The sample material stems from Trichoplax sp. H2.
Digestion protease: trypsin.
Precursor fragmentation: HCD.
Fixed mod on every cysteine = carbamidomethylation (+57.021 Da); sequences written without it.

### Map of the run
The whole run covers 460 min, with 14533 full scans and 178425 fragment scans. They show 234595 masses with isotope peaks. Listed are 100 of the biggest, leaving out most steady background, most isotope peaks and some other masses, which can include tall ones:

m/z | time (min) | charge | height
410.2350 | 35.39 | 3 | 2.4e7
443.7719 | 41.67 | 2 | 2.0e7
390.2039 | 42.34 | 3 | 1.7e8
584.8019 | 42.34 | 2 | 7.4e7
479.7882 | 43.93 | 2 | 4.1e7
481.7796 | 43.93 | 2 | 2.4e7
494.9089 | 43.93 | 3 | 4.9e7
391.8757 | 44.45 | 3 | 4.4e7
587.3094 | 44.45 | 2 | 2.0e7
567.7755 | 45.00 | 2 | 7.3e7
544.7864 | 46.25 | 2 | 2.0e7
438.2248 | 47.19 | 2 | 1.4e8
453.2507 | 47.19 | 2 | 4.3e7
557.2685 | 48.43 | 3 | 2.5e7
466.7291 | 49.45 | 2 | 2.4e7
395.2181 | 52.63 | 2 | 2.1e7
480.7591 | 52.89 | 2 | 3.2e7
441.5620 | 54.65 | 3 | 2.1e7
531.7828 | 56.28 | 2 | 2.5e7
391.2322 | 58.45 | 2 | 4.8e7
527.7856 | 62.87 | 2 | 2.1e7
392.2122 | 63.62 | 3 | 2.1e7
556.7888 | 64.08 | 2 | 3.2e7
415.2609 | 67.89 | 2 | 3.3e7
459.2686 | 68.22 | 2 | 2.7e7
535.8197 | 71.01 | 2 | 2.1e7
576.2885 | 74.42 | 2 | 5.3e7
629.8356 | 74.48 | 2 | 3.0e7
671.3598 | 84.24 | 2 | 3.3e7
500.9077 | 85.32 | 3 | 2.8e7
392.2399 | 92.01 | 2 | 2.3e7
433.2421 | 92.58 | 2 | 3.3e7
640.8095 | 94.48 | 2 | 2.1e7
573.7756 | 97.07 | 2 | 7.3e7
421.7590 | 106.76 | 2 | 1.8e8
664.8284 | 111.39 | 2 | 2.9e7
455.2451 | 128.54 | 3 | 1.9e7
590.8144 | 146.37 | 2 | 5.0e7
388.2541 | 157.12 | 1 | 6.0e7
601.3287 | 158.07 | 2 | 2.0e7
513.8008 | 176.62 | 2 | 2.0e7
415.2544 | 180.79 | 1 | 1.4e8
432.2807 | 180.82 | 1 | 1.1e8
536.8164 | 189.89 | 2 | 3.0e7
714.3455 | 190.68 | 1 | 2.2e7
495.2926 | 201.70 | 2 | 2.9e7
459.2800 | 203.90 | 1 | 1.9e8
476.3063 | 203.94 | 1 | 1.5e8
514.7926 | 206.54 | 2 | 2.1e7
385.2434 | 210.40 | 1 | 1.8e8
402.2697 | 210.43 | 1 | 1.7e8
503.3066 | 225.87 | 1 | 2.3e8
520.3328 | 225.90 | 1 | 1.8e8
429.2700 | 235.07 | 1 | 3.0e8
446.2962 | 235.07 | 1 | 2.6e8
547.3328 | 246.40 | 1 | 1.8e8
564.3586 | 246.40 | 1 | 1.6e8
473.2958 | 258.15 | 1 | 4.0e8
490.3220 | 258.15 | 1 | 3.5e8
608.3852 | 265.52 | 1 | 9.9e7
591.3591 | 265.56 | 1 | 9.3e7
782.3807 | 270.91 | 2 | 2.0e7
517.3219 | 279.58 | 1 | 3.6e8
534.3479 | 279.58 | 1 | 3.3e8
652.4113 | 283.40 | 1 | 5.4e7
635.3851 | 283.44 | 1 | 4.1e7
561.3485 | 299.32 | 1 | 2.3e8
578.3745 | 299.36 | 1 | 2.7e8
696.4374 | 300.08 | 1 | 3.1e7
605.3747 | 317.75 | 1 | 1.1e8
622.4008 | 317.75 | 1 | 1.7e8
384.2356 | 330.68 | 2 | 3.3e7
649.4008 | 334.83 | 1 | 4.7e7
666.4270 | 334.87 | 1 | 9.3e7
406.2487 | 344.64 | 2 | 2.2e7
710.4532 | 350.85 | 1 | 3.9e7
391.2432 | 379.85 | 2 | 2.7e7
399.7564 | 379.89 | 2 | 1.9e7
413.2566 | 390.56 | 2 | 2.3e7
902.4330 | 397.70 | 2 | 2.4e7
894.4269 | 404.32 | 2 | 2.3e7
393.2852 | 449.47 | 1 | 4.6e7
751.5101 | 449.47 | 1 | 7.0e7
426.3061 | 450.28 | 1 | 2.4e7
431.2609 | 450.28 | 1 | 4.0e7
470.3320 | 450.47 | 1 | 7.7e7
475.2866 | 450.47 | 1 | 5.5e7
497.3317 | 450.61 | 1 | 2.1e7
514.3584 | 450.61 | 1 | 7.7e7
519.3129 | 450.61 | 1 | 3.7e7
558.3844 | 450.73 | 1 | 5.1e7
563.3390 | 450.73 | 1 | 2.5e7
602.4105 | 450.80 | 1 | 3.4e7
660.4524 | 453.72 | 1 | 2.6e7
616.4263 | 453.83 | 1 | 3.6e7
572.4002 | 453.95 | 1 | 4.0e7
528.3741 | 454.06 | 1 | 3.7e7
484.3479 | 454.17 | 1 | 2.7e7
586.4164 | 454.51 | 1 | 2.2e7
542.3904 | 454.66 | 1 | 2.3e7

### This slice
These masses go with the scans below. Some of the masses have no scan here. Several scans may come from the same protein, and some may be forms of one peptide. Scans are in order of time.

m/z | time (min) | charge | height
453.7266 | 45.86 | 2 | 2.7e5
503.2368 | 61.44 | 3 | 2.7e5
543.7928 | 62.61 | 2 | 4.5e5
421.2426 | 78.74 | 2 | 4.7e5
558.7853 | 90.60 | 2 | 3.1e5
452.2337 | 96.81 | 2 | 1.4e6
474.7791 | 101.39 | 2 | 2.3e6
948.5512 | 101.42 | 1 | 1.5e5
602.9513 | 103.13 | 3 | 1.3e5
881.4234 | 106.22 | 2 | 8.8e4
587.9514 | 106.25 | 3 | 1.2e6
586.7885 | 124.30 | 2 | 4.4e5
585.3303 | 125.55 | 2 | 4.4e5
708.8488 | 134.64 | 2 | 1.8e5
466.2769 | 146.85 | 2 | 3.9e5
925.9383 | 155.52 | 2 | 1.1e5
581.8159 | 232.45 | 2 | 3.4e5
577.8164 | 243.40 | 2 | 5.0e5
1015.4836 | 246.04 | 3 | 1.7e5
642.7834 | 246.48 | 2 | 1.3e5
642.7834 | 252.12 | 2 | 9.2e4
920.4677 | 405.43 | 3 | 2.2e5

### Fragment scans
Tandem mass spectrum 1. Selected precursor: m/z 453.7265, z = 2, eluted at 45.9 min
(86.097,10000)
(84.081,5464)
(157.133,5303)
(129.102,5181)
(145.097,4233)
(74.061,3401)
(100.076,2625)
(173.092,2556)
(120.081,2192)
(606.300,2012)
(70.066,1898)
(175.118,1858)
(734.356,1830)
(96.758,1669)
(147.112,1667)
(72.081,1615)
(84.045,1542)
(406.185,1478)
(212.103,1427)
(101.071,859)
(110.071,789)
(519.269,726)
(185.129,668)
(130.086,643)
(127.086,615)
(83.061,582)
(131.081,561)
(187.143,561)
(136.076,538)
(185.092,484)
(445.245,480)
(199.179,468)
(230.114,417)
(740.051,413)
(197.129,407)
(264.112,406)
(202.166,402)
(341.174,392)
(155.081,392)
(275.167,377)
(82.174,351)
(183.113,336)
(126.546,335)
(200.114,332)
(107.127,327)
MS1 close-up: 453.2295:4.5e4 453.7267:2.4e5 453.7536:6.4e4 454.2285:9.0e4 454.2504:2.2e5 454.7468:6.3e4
Best hit: ATGASLCAR (0.99)
From: Glycine--tRNA ligase (TRIADDRAFT_33686, B3SD13, Trichoplax adhaerens)
Peak labels: 74.061 is imm T, 86.097 is imm L/I, 145.097 is a2, 155.081 is b2-H2O, 173.092 is b2, 175.118 is y1, 212.103 is b3-H2O, 230.114 is b3, 406.185 is y3, 519.269 is y4, 606.300 is y5, 734.356 is y7

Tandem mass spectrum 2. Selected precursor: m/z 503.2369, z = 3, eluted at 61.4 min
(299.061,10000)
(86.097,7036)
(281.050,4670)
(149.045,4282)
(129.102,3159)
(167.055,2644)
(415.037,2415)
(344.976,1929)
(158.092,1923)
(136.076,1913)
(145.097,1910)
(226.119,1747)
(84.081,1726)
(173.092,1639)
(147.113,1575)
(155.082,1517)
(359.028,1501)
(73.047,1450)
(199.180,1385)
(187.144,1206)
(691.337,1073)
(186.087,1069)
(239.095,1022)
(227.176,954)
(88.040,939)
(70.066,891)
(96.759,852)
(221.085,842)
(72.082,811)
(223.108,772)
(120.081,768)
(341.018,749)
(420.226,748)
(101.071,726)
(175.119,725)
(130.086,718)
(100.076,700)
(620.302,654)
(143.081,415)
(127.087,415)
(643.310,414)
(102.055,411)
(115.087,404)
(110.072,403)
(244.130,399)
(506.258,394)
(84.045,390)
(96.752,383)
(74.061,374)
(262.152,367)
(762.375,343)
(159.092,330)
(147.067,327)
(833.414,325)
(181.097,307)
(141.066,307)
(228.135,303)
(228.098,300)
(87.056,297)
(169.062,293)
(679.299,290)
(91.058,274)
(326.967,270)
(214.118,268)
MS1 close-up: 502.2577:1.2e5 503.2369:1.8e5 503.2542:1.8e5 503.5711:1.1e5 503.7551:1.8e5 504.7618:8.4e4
Best hit: NASYGQMLHGGGSTK (0.90)
From: Choline/carnitine acyltransferase domain-containing protein (TRIADDRAFT_21860, B3RPC2, Trichoplax adhaerens)
Peak labels: 74.061 is y1^2, 84.045 is imm Q-NH3, 84.081 is imm K-NH3, 86.097 is imm L/I, 87.056 is a1, 101.071 is imm Q, 110.072 is imm H, 129.102 is y1-H2O, 130.086 is y1-NH3, 136.076 is imm Y, 147.113 is y1, 158.092 is a2, 159.092 is y3-H2O^2, 169.062 is b2-NH3, 186.087 is b2, 506.258 is y6, 643.310 is y7

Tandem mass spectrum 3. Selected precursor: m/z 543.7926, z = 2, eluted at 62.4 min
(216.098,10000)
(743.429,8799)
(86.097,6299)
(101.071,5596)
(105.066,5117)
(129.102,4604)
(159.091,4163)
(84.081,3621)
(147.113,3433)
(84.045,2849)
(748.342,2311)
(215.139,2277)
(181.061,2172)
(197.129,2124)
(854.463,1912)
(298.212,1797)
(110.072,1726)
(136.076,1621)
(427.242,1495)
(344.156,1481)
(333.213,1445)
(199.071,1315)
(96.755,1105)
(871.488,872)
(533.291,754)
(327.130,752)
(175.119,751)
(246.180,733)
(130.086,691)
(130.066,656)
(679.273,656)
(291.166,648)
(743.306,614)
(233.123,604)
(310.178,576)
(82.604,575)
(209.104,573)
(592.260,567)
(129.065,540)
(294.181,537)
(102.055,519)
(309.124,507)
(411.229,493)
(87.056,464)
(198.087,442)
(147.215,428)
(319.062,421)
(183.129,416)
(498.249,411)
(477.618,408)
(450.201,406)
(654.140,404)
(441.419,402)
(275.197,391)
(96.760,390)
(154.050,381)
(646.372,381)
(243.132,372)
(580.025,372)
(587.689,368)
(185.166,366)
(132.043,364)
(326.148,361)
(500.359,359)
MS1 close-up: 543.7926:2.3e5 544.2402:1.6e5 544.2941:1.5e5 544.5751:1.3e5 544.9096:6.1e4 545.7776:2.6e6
Best hit: SQQPLAESVK (0.99)
From: CTP synthase (TRIADDRAFT_50347, B3RX49, Trichoplax adhaerens)
Peak labels: 84.045 is imm E-H2O, 84.081 is imm K-NH3, 86.097 is imm L/I, 101.071 is imm Q, 102.055 is imm E, 129.102 is y1-H2O, 130.086 is y1-NH3, 147.113 is y1, 198.087 is b2-H2O, 199.071 is b2-NH3, 216.098 is b2, 246.180 is y2, 326.148 is b3-H2O, 327.130 is b3-NH3, 333.213 is y3, 344.156 is b3, 427.242 is y8-H2O^2, 533.291 is y5, 646.372 is y6, 743.429 is y7, 854.463 is y8-NH3, 871.488 is y8

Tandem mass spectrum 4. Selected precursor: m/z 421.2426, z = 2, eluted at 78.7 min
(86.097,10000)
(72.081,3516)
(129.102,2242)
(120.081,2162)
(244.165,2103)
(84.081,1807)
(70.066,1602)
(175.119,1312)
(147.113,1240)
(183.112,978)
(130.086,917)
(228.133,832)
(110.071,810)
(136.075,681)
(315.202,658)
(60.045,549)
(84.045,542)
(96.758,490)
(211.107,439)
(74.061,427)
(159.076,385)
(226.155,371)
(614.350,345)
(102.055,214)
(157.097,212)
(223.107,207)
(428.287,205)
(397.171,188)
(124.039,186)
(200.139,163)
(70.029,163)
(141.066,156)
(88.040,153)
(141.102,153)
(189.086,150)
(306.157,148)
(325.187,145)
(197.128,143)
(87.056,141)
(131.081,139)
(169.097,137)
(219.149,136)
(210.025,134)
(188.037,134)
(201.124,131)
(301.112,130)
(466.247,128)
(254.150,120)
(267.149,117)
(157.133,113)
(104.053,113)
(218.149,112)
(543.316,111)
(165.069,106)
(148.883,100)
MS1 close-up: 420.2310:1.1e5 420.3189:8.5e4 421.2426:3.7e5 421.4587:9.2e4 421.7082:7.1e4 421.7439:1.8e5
Best hit: LNADIAPK (0.99)
From: Glycine--tRNA ligase (TRIADDRAFT_33686, B3SD13, Trichoplax adhaerens)
Peak labels: 70.066 is imm P, 84.081 is imm K-NH3, 86.097 is imm L/I, 87.056 is imm N, 88.040 is imm D, 129.102 is y1-H2O, 130.086 is y1-NH3, 141.102 is int(AP-CO), 147.113 is y1, 169.097 is int(AP), 200.139 is a2, 211.107 is b2-NH3, 226.155 is y2-H2O, 228.133 is b2, 244.165 is y2, 301.112 is int(NAD), 315.202 is y3, 397.171 is b4-NH3, 428.287 is y4, 543.316 is y5, 614.350 is y6

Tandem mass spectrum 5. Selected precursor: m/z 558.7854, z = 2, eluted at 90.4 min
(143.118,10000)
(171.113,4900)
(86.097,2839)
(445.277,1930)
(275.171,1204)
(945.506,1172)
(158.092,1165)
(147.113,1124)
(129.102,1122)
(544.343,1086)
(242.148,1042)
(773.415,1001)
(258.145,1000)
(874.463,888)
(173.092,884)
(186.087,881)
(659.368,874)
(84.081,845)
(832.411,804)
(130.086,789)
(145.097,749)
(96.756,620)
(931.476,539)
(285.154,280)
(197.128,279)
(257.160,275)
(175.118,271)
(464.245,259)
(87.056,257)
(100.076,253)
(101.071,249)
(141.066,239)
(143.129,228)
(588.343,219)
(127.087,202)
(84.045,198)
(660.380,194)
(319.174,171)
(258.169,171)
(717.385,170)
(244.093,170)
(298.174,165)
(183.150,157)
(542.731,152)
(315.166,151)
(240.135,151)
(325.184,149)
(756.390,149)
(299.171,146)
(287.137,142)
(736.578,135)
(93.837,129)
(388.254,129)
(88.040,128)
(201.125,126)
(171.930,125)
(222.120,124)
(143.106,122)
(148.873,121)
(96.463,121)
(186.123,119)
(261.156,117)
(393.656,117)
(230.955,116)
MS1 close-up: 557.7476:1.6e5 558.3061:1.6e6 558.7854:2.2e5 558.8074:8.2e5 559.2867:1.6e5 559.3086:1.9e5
Best hit: NAVDEGVIGSR (0.99)
From: Glycine--tRNA ligase (TRIADDRAFT_33686, B3SD13, Trichoplax adhaerens)
Peak labels: 84.045 is imm E-H2O, 86.097 is imm L/I, 87.056 is a1, 88.040 is imm D, 158.092 is a2, 175.118 is y1, 186.087 is b2, 257.160 is a3, 285.154 is b3, 319.174 is y3, 588.343 is y6, 717.385 is y7, 832.411 is y8, 931.476 is y9
Likely also present: GIATNDVGIQK, 2+, precursor 558.31. Ions: 147.113 is y1, 171.113 is b2, 242.148 is b3, 275.171 is y2, 388.254 is y3, 445.277 is y4, 544.343 is y5, 659.368 is y6, 773.415 is y7, 874.463 is y8

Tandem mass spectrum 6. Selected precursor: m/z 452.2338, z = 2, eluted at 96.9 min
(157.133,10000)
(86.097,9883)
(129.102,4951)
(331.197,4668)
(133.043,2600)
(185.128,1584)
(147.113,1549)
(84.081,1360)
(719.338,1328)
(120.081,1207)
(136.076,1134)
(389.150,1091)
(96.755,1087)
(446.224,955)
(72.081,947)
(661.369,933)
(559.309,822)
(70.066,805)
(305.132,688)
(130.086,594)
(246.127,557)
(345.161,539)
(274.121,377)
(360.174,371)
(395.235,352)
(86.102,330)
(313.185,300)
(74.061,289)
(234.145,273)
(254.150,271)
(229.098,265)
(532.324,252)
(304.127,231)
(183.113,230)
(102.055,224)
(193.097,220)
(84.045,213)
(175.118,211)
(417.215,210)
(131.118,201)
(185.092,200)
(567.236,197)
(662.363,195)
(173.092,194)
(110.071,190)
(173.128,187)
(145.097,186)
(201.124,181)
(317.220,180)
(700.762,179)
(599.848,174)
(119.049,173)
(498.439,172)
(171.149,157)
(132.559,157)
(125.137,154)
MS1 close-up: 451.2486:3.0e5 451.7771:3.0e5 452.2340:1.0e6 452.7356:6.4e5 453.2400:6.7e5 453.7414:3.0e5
Best hit: ALCLDPSK (0.98)
From: Alkaline phosphatase (TRIADDRAFT_22012, B3RR73, Trichoplax adhaerens)
Peak labels: 70.066 is imm P, 84.081 is imm K-NH3, 86.097 is imm L/I, 129.102 is y1-H2O, 130.086 is y1-NH3, 133.043 is imm C(cam), 147.113 is y1, 157.133 is a2, 185.092 is int(PS), 185.128 is b2, 234.145 is y2, 246.127 is int(LC-CO), 274.121 is int(LC), 313.185 is y3-H2O, 331.197 is y3, 345.161 is b3, 360.174 is y6^2, 389.150 is int(CLD), 446.224 is y4, 559.309 is y5, 719.338 is y6

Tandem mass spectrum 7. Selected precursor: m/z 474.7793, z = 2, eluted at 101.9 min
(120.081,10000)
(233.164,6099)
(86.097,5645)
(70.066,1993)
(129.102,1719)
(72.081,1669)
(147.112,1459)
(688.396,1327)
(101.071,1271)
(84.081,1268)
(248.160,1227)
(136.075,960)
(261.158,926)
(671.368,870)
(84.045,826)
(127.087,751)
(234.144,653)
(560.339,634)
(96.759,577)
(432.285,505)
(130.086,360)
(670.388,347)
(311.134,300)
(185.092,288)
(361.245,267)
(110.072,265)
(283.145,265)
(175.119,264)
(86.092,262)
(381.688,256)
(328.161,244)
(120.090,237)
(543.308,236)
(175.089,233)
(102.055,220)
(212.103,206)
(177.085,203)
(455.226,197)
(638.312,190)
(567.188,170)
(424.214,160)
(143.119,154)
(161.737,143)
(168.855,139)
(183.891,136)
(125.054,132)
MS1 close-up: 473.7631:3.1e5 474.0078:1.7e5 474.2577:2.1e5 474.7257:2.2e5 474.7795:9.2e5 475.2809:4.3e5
Best hit: FLQQAITK (0.99)
From: Alkaline phosphatase (TRIADDRAFT_22012, B3RR73, Trichoplax adhaerens)
Peak labels: 84.045 is imm Q-NH3, 84.081 is imm K-NH3, 86.097 is imm L/I, 101.071 is imm Q, 120.081 is imm F, 129.102 is y1-H2O, 130.086 is y1-NH3, 147.112 is y1, 233.164 is a2, 248.160 is y2, 261.158 is b2, 328.161 is int(QQA), 361.245 is y3, 432.285 is y4, 543.308 is y5-NH3, 560.339 is y5, 670.388 is y6-H2O, 671.368 is y6-NH3, 688.396 is y6

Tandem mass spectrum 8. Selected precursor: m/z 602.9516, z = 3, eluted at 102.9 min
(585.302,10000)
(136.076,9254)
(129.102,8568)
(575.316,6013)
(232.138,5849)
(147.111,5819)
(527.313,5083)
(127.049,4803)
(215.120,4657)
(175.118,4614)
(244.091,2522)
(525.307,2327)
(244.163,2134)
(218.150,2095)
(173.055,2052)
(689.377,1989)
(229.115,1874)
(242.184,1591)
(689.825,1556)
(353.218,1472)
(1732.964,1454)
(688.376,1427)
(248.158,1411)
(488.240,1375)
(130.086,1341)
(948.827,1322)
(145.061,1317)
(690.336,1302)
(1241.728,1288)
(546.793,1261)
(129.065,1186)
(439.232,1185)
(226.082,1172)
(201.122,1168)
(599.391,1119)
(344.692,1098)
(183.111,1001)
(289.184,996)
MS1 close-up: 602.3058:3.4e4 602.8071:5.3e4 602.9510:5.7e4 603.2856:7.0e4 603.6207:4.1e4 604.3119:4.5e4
Best hit: GDQQGNDYQIYHVAAK (0.90)
From: Prolyl 4-hydroxylase alpha subunit Fe(2+) 2OG dioxygenase domain-containing protein (TRIADDRAFT_64016, B3RZK4, Trichoplax adhaerens)
Peak labels: 129.102 is y1-H2O, 130.086 is y1-NH3, 136.076 is imm Y, 145.061 is a2, 147.111 is y1, 173.055 is b2, 201.122 is y2-NH3, 218.150 is y2, 289.184 is y3, 344.692 is y6^2, 525.307 is y5, 546.793 is y9^2, 688.376 is y6

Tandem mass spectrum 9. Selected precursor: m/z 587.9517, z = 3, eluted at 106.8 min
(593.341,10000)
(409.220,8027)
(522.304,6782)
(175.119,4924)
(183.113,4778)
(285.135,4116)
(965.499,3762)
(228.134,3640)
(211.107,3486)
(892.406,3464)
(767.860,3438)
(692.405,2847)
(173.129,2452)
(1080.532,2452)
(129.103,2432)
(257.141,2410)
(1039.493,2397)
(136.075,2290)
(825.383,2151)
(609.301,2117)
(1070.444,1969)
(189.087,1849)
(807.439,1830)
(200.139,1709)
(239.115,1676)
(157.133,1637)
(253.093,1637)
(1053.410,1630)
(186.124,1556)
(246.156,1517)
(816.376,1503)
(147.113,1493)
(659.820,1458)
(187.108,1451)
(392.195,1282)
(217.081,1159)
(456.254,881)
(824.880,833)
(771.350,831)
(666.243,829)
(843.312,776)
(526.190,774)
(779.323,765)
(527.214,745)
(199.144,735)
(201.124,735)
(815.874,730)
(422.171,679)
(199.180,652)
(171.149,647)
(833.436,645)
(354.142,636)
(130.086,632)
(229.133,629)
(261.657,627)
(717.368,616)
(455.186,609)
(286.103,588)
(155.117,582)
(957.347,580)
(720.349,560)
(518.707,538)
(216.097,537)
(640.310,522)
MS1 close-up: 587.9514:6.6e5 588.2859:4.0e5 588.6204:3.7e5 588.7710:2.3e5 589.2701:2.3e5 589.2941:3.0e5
Best hit: LNSETHDGTDVAIYAR (0.99)
From: Alkaline phosphatase (TRIADDRAFT_22012, B3RR73, Trichoplax adhaerens)
Peak labels: 136.075 is imm Y, 175.119 is y1, 189.087 is int(SE-CO), 200.139 is a2, 211.107 is b2-NH3, 217.081 is int(SE), 228.134 is b2, 229.133 is y2-NH3, 239.115 is int(TH), 246.156 is y2, 253.093 is int(HD), 261.657 is y4^2, 354.142 is int(THD), 392.195 is y3-NH3, 409.220 is y3, 455.186 is int(SETH), 522.304 is y4, 527.214 is b10-NH3^2, 593.341 is y5, 609.301 is y11^2, 659.820 is y12^2, 692.405 is y6, 767.860 is y14^2, 779.323 is b7-H2O, 807.439 is y7, 815.874 is y15-H2O^2, 816.376 is y15-NH3^2, 824.880 is y15^2, 965.499 is y9, 1053.410 is b10-NH3, 1070.444 is b10, 1080.532 is y10

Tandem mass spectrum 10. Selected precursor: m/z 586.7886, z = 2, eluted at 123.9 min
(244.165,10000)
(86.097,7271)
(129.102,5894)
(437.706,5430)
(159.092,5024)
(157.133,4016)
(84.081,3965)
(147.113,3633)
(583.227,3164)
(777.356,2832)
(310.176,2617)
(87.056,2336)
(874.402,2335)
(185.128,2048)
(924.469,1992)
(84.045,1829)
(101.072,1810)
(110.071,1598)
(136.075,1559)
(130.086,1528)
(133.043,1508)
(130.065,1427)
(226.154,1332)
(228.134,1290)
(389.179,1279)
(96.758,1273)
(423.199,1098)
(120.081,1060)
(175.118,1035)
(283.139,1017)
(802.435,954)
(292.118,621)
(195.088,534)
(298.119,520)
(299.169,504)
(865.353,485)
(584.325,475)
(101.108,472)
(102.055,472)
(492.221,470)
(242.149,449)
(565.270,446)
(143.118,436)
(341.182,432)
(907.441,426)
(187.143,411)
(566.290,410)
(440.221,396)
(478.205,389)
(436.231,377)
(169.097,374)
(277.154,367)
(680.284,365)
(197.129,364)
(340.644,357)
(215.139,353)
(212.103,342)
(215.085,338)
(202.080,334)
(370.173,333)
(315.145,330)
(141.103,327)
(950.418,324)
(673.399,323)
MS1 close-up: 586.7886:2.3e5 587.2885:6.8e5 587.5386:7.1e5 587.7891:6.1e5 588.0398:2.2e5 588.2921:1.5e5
Best hit: ALNPPDEFNR (0.99)
From: Glycine--tRNA ligase (TRIADDRAFT_33686, B3SD13, Trichoplax adhaerens)
Peak labels: 84.045 is imm E-H2O, 86.097 is imm L/I, 87.056 is imm N, 102.055 is imm E, 120.081 is imm F, 157.133 is a2, 175.118 is y1, 185.128 is b2, 299.169 is b3, 389.179 is y6^2, 436.231 is y3, 437.706 is y7^2, 565.270 is y4, 777.356 is y6, 874.402 is y7

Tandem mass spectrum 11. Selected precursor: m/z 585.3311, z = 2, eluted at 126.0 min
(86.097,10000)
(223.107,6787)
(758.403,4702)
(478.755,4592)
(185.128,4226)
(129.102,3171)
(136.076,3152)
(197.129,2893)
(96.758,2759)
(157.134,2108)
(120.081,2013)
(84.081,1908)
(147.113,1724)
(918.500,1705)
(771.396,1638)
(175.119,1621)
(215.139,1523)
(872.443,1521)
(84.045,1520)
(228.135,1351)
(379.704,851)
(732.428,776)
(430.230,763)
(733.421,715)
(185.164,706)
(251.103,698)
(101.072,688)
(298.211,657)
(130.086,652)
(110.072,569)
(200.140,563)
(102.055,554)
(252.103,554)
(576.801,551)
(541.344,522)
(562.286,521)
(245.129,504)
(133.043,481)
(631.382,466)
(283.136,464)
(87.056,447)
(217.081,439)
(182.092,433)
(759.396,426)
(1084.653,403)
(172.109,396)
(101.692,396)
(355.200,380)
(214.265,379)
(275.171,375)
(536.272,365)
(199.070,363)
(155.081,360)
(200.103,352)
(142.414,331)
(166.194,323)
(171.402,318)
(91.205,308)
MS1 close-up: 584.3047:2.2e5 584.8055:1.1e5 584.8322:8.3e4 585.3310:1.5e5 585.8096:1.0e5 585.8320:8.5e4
Best hit: IALNPVSEAQK (0.99)
From: CTP synthase (TRIADDRAFT_50347, B3RX49, Trichoplax adhaerens)
Peak labels: 84.045 is imm E-H2O, 84.081 is imm K-NH3, 86.097 is imm L/I, 87.056 is imm N, 101.072 is imm Q, 102.055 is imm E, 129.102 is y1-H2O, 130.086 is y1-NH3, 147.113 is y1, 157.134 is a2, 185.128 is b2, 275.171 is y2, 298.211 is b3, 379.704 is y7^2, 562.286 is y5, 758.403 is y7, 872.443 is y8

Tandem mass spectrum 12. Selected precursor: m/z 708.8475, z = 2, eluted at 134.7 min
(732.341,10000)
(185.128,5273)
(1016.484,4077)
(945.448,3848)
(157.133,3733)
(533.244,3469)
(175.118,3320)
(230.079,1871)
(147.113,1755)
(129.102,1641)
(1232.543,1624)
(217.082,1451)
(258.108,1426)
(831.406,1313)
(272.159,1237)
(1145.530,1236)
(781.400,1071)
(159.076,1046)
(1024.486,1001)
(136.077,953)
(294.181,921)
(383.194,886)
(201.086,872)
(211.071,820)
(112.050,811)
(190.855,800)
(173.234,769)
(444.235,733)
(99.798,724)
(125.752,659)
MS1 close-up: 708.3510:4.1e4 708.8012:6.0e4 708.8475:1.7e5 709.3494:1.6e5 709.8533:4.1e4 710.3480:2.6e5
Best hit: LASEANVAQGWDR (0.99)
From: Choline/carnitine acyltransferase domain-containing protein (TRIADDRAFT_21860, B3RPC2, Trichoplax adhaerens)
Peak labels: 157.133 is a2, 159.076 is int(AS), 175.118 is y1, 185.128 is b2, 201.086 is int(EA), 217.082 is int(SE), 272.159 is b3, 383.194 is b4-H2O, 533.244 is y4, 732.341 is y6, 831.406 is y7, 945.448 is y8, 1016.484 is y9, 1145.530 is y10

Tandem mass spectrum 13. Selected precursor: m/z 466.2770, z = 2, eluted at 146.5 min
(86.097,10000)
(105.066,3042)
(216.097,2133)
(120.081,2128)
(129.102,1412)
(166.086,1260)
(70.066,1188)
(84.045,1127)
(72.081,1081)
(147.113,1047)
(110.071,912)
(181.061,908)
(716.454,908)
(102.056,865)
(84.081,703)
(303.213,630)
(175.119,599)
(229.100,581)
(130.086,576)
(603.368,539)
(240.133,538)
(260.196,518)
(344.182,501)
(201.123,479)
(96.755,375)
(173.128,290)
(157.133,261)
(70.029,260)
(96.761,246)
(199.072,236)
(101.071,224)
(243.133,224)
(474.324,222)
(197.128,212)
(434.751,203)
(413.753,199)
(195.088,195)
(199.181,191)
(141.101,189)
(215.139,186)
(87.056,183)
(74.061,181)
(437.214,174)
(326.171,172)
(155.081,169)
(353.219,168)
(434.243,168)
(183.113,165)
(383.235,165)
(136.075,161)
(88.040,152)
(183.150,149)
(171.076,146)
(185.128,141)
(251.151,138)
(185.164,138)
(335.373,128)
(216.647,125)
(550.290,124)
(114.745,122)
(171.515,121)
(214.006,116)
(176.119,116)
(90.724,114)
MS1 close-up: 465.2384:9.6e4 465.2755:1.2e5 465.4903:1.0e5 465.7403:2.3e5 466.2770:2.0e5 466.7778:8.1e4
Best hit: SQLETLLK (0.98)
From: Glycine--tRNA ligase (TRIADDRAFT_33686, B3SD13, Trichoplax adhaerens)
Peak labels: 74.061 is imm T, 84.045 is imm E-H2O, 84.081 is imm K-NH3, 86.097 is imm L/I, 101.071 is imm Q, 102.056 is imm E, 129.102 is y1-H2O, 130.086 is y1-NH3, 147.113 is y1, 197.128 is int(TL-H2O), 199.072 is b2-NH3, 215.139 is int(TL), 216.097 is b2, 243.133 is int(LE), 260.196 is y2, 326.171 is int(LET-H2O), 344.182 is int(LET), 413.753 is y7-H2O^2, 474.324 is y4, 603.368 is y5, 716.454 is y6

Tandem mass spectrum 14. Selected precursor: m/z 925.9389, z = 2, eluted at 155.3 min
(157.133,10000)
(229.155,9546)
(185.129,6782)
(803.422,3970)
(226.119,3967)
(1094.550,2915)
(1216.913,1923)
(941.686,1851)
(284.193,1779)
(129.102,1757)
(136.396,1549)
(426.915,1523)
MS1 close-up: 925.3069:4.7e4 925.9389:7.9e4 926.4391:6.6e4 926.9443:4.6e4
Best hit: ALVDDNEYQSNENIVK (0.90)
From: Choline/carnitine acyltransferase domain-containing protein (TRIADDRAFT_21860, B3RPC2, Trichoplax adhaerens)
Peak labels: 129.102 is y1-H2O, 157.133 is a2, 185.129 is b2, 229.155 is y2-NH3, 284.193 is b3, 803.422 is y7, 1094.550 is y9

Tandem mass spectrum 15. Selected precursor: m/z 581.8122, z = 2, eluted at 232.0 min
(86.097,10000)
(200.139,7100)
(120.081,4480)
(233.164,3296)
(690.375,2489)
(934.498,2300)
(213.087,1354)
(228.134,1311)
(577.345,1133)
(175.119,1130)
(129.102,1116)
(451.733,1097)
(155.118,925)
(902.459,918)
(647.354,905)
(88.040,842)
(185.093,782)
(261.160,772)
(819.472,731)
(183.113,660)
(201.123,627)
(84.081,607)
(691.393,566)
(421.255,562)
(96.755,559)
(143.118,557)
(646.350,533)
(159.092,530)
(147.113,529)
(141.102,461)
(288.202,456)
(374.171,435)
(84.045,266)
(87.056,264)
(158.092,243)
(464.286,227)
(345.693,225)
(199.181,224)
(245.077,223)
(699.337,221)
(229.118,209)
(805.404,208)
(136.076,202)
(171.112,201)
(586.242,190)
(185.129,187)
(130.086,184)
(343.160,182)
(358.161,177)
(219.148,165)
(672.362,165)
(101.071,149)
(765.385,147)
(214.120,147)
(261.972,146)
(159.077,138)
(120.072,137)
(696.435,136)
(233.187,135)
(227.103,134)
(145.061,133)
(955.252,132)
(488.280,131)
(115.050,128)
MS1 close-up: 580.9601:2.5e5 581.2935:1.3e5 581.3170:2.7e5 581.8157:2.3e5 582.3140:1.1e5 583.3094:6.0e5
Best hit: IFPDPEFIGK (0.95)
From: Prolyl 4-hydroxylase alpha subunit Fe(2+) 2OG dioxygenase domain-containing protein (TRIADDRAFT_64016, B3RZK4, Trichoplax adhaerens)
Peak labels: 84.045 is imm E-H2O, 84.081 is imm K-NH3, 86.097 is imm L/I, 88.040 is imm D, 120.081 is imm F, 129.102 is y1-H2O, 130.086 is y1-NH3, 143.118 is int(IG-CO), 147.113 is y1, 171.112 is int(IG), 185.093 is int(PD-CO), 213.087 is int(PD), 227.103 is int(PE), 233.164 is a2, 261.160 is b2, 345.693 is y6^2, 374.171 is int(PEF), 451.733 is y8^2, 464.286 is y4, 672.362 is y6-H2O, 690.375 is y6, 699.337 is b6, 805.404 is y7, 902.459 is y8
Likely also present: NIDELGVFVR, 2+, precursor 581.32. Ions: 175.119 is y1, 228.134 is b2, 343.160 is b3, 421.255 is y3, 577.345 is y5, 819.472 is y7, 934.498 is y8

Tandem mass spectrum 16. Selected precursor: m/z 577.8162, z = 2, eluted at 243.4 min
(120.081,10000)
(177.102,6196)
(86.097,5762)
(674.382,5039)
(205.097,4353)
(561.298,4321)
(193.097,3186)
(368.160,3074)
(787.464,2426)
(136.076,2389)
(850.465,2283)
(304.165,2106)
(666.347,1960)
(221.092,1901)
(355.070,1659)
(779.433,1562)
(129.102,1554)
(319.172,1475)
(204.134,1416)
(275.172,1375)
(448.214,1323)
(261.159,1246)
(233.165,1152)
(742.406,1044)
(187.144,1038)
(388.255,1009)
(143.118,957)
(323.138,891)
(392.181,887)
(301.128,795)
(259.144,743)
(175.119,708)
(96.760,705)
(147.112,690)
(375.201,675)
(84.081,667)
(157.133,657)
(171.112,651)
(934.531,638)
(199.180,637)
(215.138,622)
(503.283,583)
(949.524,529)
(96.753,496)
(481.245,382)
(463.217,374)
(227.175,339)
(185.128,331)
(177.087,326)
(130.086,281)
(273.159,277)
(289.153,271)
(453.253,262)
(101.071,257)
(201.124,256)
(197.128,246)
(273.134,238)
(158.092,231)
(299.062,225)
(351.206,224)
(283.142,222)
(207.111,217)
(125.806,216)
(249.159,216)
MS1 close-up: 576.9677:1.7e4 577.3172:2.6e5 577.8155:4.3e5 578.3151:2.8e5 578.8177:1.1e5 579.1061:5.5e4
Best hit: GYFLLIESGR (0.95)
From: Alkaline phosphatase (TRIADDRAFT_22012, B3RR73, Trichoplax adhaerens)
Peak labels: 86.097 is imm L/I, 120.081 is imm F, 136.076 is imm Y, 158.092 is y1-NH3, 175.119 is y1, 193.097 is a2, 199.180 is int(LL-CO), 221.092 is b2, 227.175 is int(LL), 233.165 is int(FL-CO), 261.159 is int(FL), 319.172 is y3, 368.160 is b3, 448.214 is y4, 481.245 is b4, 561.298 is y5, 674.382 is y6, 787.464 is y7, 934.531 is y8
Likely also present: GFVALYDLAGK, 2+, precursor 577.32. Ions: 147.112 is y1, 204.134 is y2, 205.097 is b2, 275.172 is y3, 304.165 is b3, 375.201 is b4, 388.255 is y4, 503.283 is y5, 666.347 is y6, 779.433 is y7, 850.465 is y8

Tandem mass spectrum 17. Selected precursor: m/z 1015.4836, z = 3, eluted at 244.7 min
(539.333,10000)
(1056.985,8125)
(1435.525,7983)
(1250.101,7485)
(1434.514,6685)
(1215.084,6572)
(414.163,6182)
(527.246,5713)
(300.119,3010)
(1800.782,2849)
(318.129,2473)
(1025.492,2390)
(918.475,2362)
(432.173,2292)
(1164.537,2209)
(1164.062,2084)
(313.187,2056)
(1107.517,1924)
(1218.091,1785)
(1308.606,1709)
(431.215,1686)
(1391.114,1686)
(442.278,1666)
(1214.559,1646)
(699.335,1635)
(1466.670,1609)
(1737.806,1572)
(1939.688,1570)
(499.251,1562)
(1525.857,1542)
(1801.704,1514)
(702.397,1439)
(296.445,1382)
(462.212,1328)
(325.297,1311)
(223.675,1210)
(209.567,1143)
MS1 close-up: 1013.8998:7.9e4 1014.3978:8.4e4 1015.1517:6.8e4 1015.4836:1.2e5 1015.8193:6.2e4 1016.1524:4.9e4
Best hit: no confident match

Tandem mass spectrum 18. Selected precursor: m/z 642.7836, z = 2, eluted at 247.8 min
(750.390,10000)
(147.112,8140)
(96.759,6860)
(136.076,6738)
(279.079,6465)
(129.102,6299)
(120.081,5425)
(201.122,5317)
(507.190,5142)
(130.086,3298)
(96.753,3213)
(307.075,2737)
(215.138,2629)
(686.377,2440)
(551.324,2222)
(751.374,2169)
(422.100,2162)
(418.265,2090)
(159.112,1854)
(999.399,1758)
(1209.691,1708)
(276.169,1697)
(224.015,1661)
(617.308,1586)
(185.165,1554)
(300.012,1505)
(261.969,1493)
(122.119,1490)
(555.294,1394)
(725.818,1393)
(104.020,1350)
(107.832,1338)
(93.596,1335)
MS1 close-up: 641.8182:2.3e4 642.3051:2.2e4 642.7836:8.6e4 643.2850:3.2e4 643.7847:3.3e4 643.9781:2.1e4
Best hit: KHHECMWEK (0.50)
From: Telomeric repeat-binding factor 2-interacting protein 1 (TRIADDRAFT_56129, B3RX95, Trichoplax adhaerens), if the peptide is right
Peak labels: 129.102 is y1-H2O, 130.086 is y1-NH3, 147.112 is y1

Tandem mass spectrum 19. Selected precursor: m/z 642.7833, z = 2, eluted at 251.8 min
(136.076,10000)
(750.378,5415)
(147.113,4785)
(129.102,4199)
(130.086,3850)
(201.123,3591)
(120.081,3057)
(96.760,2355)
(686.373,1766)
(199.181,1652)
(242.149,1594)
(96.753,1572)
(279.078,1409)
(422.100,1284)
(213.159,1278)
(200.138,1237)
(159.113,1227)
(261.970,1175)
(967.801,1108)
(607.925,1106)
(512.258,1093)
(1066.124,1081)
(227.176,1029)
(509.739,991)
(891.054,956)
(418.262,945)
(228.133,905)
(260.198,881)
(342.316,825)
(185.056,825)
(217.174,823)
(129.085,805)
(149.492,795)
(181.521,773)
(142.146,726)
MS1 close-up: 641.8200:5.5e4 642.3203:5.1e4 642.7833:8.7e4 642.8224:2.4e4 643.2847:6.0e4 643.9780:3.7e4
Best hit: KHHECMWEK (0.50)
From: Telomeric repeat-binding factor 2-interacting protein 1 (TRIADDRAFT_56129, B3RX95, Trichoplax adhaerens), if the peptide is right
Peak labels: 129.102 is y1-H2O, 130.086 is y1-NH3, 147.113 is y1

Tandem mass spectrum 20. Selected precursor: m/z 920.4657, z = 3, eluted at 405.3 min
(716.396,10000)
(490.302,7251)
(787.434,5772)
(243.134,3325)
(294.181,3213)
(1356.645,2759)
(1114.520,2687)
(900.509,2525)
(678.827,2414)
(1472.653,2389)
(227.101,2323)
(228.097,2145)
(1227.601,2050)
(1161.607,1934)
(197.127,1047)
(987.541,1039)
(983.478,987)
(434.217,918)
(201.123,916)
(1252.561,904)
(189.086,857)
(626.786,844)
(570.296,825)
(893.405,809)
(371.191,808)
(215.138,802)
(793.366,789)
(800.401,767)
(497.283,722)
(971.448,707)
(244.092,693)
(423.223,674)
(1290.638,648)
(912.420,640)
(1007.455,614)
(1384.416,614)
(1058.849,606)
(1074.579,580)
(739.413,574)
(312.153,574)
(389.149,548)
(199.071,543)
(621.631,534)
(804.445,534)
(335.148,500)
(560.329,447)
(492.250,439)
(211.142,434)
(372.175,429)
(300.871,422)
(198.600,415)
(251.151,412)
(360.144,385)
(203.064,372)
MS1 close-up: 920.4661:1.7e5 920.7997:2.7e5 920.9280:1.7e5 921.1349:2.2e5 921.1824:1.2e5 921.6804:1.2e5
Best hit: LHFVLEEDMLEIESSSLAPEPVFK (0.99)
From: Glycine--tRNA ligase (TRIADDRAFT_33686, B3SD13, Trichoplax adhaerens)
Peak labels: 197.127 is y3^2, 201.123 is int(SL), 215.138 is int(LE-CO), 227.101 is int(PE), 243.134 is int(LE), 251.151 is b2, 294.181 is y2, 372.175 is int(LEE), 423.223 is int(PEPV), 490.302 is y4, 492.250 is b8^2, 497.283 is b4, 678.827 is b11^2, 716.396 is y6, 739.413 is b6, 787.434 is y7, 900.509 is y8, 983.478 is b8, 987.541 is y9, 1074.579 is y10, 1114.520 is b9, 1161.607 is y11, 1227.601 is b10, 1290.638 is y12, 1356.645 is b11

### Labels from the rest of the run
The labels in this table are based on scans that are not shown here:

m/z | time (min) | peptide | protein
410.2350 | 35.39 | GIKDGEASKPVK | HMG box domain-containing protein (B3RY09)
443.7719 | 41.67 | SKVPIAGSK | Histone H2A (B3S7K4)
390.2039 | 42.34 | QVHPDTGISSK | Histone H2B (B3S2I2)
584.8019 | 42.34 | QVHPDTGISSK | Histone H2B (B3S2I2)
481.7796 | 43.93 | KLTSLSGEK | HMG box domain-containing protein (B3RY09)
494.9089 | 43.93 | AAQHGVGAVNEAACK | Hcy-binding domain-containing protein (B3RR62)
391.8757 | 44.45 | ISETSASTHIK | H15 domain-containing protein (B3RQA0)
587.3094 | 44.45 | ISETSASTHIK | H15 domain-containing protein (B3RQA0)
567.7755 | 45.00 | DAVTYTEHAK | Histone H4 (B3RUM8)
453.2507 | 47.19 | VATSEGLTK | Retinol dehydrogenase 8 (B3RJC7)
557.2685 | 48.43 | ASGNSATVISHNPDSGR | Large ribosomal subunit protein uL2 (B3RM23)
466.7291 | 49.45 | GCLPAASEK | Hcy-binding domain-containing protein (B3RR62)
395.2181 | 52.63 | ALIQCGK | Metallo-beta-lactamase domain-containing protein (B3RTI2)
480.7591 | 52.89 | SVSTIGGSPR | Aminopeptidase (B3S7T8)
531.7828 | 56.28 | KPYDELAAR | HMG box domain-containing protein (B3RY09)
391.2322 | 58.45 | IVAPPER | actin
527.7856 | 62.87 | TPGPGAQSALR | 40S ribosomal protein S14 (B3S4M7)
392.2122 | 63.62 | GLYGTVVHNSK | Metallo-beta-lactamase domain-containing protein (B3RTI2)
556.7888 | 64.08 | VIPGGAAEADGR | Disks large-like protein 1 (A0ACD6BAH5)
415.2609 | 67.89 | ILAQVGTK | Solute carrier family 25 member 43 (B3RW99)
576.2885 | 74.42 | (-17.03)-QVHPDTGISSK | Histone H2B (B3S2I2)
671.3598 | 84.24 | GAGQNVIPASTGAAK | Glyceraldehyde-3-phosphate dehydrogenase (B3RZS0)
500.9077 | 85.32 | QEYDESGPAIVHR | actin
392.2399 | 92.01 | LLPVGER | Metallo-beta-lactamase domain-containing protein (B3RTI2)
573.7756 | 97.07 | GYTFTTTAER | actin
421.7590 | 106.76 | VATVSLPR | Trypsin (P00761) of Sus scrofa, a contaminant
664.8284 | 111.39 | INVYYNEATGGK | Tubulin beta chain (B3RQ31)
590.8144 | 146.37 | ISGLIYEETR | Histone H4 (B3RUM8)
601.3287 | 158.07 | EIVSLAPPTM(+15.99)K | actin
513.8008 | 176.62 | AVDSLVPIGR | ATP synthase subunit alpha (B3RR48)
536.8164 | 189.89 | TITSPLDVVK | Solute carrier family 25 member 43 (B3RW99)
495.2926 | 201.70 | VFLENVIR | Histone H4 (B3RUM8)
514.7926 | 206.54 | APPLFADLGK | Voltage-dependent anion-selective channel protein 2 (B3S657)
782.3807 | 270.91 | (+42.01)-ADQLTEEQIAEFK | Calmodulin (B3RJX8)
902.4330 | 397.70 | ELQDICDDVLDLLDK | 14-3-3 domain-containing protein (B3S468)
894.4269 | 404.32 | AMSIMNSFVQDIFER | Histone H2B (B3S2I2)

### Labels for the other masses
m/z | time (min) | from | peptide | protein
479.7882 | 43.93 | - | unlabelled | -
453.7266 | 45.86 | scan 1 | ATGASLCAR | Glycine--tRNA ligase (B3SD13)
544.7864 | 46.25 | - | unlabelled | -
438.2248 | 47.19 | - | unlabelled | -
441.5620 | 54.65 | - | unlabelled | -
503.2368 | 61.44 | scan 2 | NASYGQMLHGGGSTK | Choline/carnitine acyltransferase domain-containing protein (B3RPC2)
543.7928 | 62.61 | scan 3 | SQQPLAESVK | CTP synthase (B3RX49)
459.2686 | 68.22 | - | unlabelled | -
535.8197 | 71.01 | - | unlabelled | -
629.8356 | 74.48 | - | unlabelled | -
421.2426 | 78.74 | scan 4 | LNADIAPK | Glycine--tRNA ligase (B3SD13)
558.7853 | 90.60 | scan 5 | NAVDEGVIGSR | Glycine--tRNA ligase (B3SD13)
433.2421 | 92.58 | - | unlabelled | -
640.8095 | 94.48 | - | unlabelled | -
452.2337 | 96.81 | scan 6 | ALCLDPSK | Alkaline phosphatase (B3RR73)
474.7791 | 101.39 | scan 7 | FLQQAITK | Alkaline phosphatase (B3RR73)
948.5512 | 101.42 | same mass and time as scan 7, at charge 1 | FLQQAITK | Alkaline phosphatase (B3RR73)
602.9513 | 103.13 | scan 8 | GDQQGNDYQIYHVAAK | Prolyl 4-hydroxylase alpha subunit Fe(2+) 2OG dioxygenase domain-containing protein (B3RZK4)
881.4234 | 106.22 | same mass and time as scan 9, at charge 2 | LNSETHDGTDVAIYAR | Alkaline phosphatase (B3RR73)
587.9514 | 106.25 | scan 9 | LNSETHDGTDVAIYAR | Alkaline phosphatase (B3RR73)
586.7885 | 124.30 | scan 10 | ALNPPDEFNR | Glycine--tRNA ligase (B3SD13)
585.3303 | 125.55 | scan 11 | IALNPVSEAQK | CTP synthase (B3RX49)
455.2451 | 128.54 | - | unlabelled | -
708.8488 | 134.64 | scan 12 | LASEANVAQGWDR | Choline/carnitine acyltransferase domain-containing protein (B3RPC2)
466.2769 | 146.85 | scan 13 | SQLETLLK | Glycine--tRNA ligase (B3SD13)
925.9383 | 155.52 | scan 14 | ALVDDNEYQSNENIVK | Choline/carnitine acyltransferase domain-containing protein (B3RPC2)
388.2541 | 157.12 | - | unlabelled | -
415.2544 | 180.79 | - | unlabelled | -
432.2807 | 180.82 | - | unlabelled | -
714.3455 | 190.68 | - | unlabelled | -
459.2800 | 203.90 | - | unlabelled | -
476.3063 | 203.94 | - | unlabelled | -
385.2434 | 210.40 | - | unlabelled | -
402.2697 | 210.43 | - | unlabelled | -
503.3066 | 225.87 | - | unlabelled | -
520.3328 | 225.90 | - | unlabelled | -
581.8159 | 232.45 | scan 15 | IFPDPEFIGK | Prolyl 4-hydroxylase alpha subunit Fe(2+) 2OG dioxygenase domain-containing protein (B3RZK4)
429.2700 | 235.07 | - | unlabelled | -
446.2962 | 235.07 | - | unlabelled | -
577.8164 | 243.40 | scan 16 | GYFLLIESGR | Alkaline phosphatase (B3RR73)
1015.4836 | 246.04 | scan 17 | unlabelled | -
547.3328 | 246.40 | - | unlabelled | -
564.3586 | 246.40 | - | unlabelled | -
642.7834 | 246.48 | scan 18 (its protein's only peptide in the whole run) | KHHECMWEK (uncertain) | Telomeric repeat-binding factor 2-interacting protein 1 (B3RX95), if the peptide is right (rests on one peptide)
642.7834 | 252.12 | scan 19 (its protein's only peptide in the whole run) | KHHECMWEK (only a guess) | Telomeric repeat-binding factor 2-interacting protein 1 (B3RX95), if the peptide is right (rests on one peptide)
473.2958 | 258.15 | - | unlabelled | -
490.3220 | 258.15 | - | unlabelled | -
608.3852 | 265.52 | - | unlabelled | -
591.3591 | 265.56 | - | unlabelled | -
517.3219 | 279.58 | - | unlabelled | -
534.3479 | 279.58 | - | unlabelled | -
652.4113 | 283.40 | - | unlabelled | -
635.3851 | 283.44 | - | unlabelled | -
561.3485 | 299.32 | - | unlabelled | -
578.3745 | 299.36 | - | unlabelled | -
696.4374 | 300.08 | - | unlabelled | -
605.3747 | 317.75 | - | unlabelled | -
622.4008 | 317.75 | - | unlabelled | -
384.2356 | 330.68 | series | probably an ethoxylated polymer, in a series 44.026 Da apart in neutral mass | -
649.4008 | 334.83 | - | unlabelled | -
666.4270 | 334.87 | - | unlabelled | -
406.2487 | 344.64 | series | probably an ethoxylated polymer, in a series 44.026 Da apart in neutral mass | -
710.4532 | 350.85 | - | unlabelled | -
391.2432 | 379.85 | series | probably an ethoxylated polymer, in a series 44.026 Da apart in neutral mass | -
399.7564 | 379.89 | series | probably an ethoxylated polymer, in a series 44.026 Da apart in neutral mass | -
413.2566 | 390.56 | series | probably an ethoxylated polymer, in a series 44.026 Da apart in neutral mass | -
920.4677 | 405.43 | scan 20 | LHFVLEEDMLEIESSSLAPEPVFK | Glycine--tRNA ligase (B3SD13)
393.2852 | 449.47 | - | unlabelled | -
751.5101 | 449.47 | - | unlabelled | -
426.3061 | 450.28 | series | probably an ethoxylated polymer, in a series 44.026 Da apart in neutral mass | -
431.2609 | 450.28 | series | probably an ethoxylated polymer, in a series 44.026 Da apart in neutral mass | -
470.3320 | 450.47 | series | probably an ethoxylated polymer, in a series 44.026 Da apart in neutral mass | -
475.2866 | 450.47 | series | probably an ethoxylated polymer, in a series 44.026 Da apart in neutral mass | -
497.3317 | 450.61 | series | probably an ethoxylated polymer, in a series 44.026 Da apart in neutral mass | -
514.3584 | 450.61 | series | probably an ethoxylated polymer, in a series 44.026 Da apart in neutral mass | -
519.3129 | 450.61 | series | probably an ethoxylated polymer, in a series 44.026 Da apart in neutral mass | -
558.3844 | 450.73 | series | probably an ethoxylated polymer, in a series 44.026 Da apart in neutral mass | -
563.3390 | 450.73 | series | probably an ethoxylated polymer, in a series 44.026 Da apart in neutral mass | -
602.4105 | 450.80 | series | probably an ethoxylated polymer, in a series 44.026 Da apart in neutral mass | -
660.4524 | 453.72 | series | probably an ethoxylated polymer, in a series 44.026 Da apart in neutral mass | -
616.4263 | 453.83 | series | probably an ethoxylated polymer, in a series 44.026 Da apart in neutral mass | -
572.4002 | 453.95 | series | probably an ethoxylated polymer, in a series 44.026 Da apart in neutral mass | -
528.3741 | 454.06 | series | probably an ethoxylated polymer, in a series 44.026 Da apart in neutral mass | -
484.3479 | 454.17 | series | probably an ethoxylated polymer, in a series 44.026 Da apart in neutral mass | -
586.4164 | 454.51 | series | probably an ethoxylated polymer, in a series 44.026 Da apart in neutral mass | -
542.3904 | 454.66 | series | probably an ethoxylated polymer, in a series 44.026 Da apart in neutral mass | -

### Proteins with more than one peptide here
- Scans 1, 4, 5, 10, 13 and 20: 6 peptides of Glycine--tRNA ligase (TRIADDRAFT_33686, B3SD13, Trichoplax adhaerens). These scans cover residues 58-75, 113-136, 340-350, 421-429 and 641-648 of its 677 residues.
- Scans 2, 12 and 14: 3 peptides of Choline/carnitine acyltransferase domain-containing protein (TRIADDRAFT_21860, B3RPC2, Trichoplax adhaerens). These scans cover residues 29-44, 283-297 and 491-503 of its 607 residues.
- Scans 3 and 11: 2 peptides of CTP synthase (TRIADDRAFT_50347, B3RX49, Trichoplax adhaerens). These scans cover residues 128-138 and 218-227 of its 577 residues.
- Scans 6, 7, 9 and 16: 4 peptides of Alkaline phosphatase (TRIADDRAFT_22012, B3RR73, Trichoplax adhaerens). These scans cover residues 287-296, 401-424 and 447-454 of its 486 residues.
- Scans 8 and 15: 2 peptides of Prolyl 4-hydroxylase alpha subunit Fe(2+) 2OG dioxygenase domain-containing protein (TRIADDRAFT_64016, B3RZK4, Trichoplax adhaerens). These scans cover residues 101-110 and 126-141 of its 623 residues.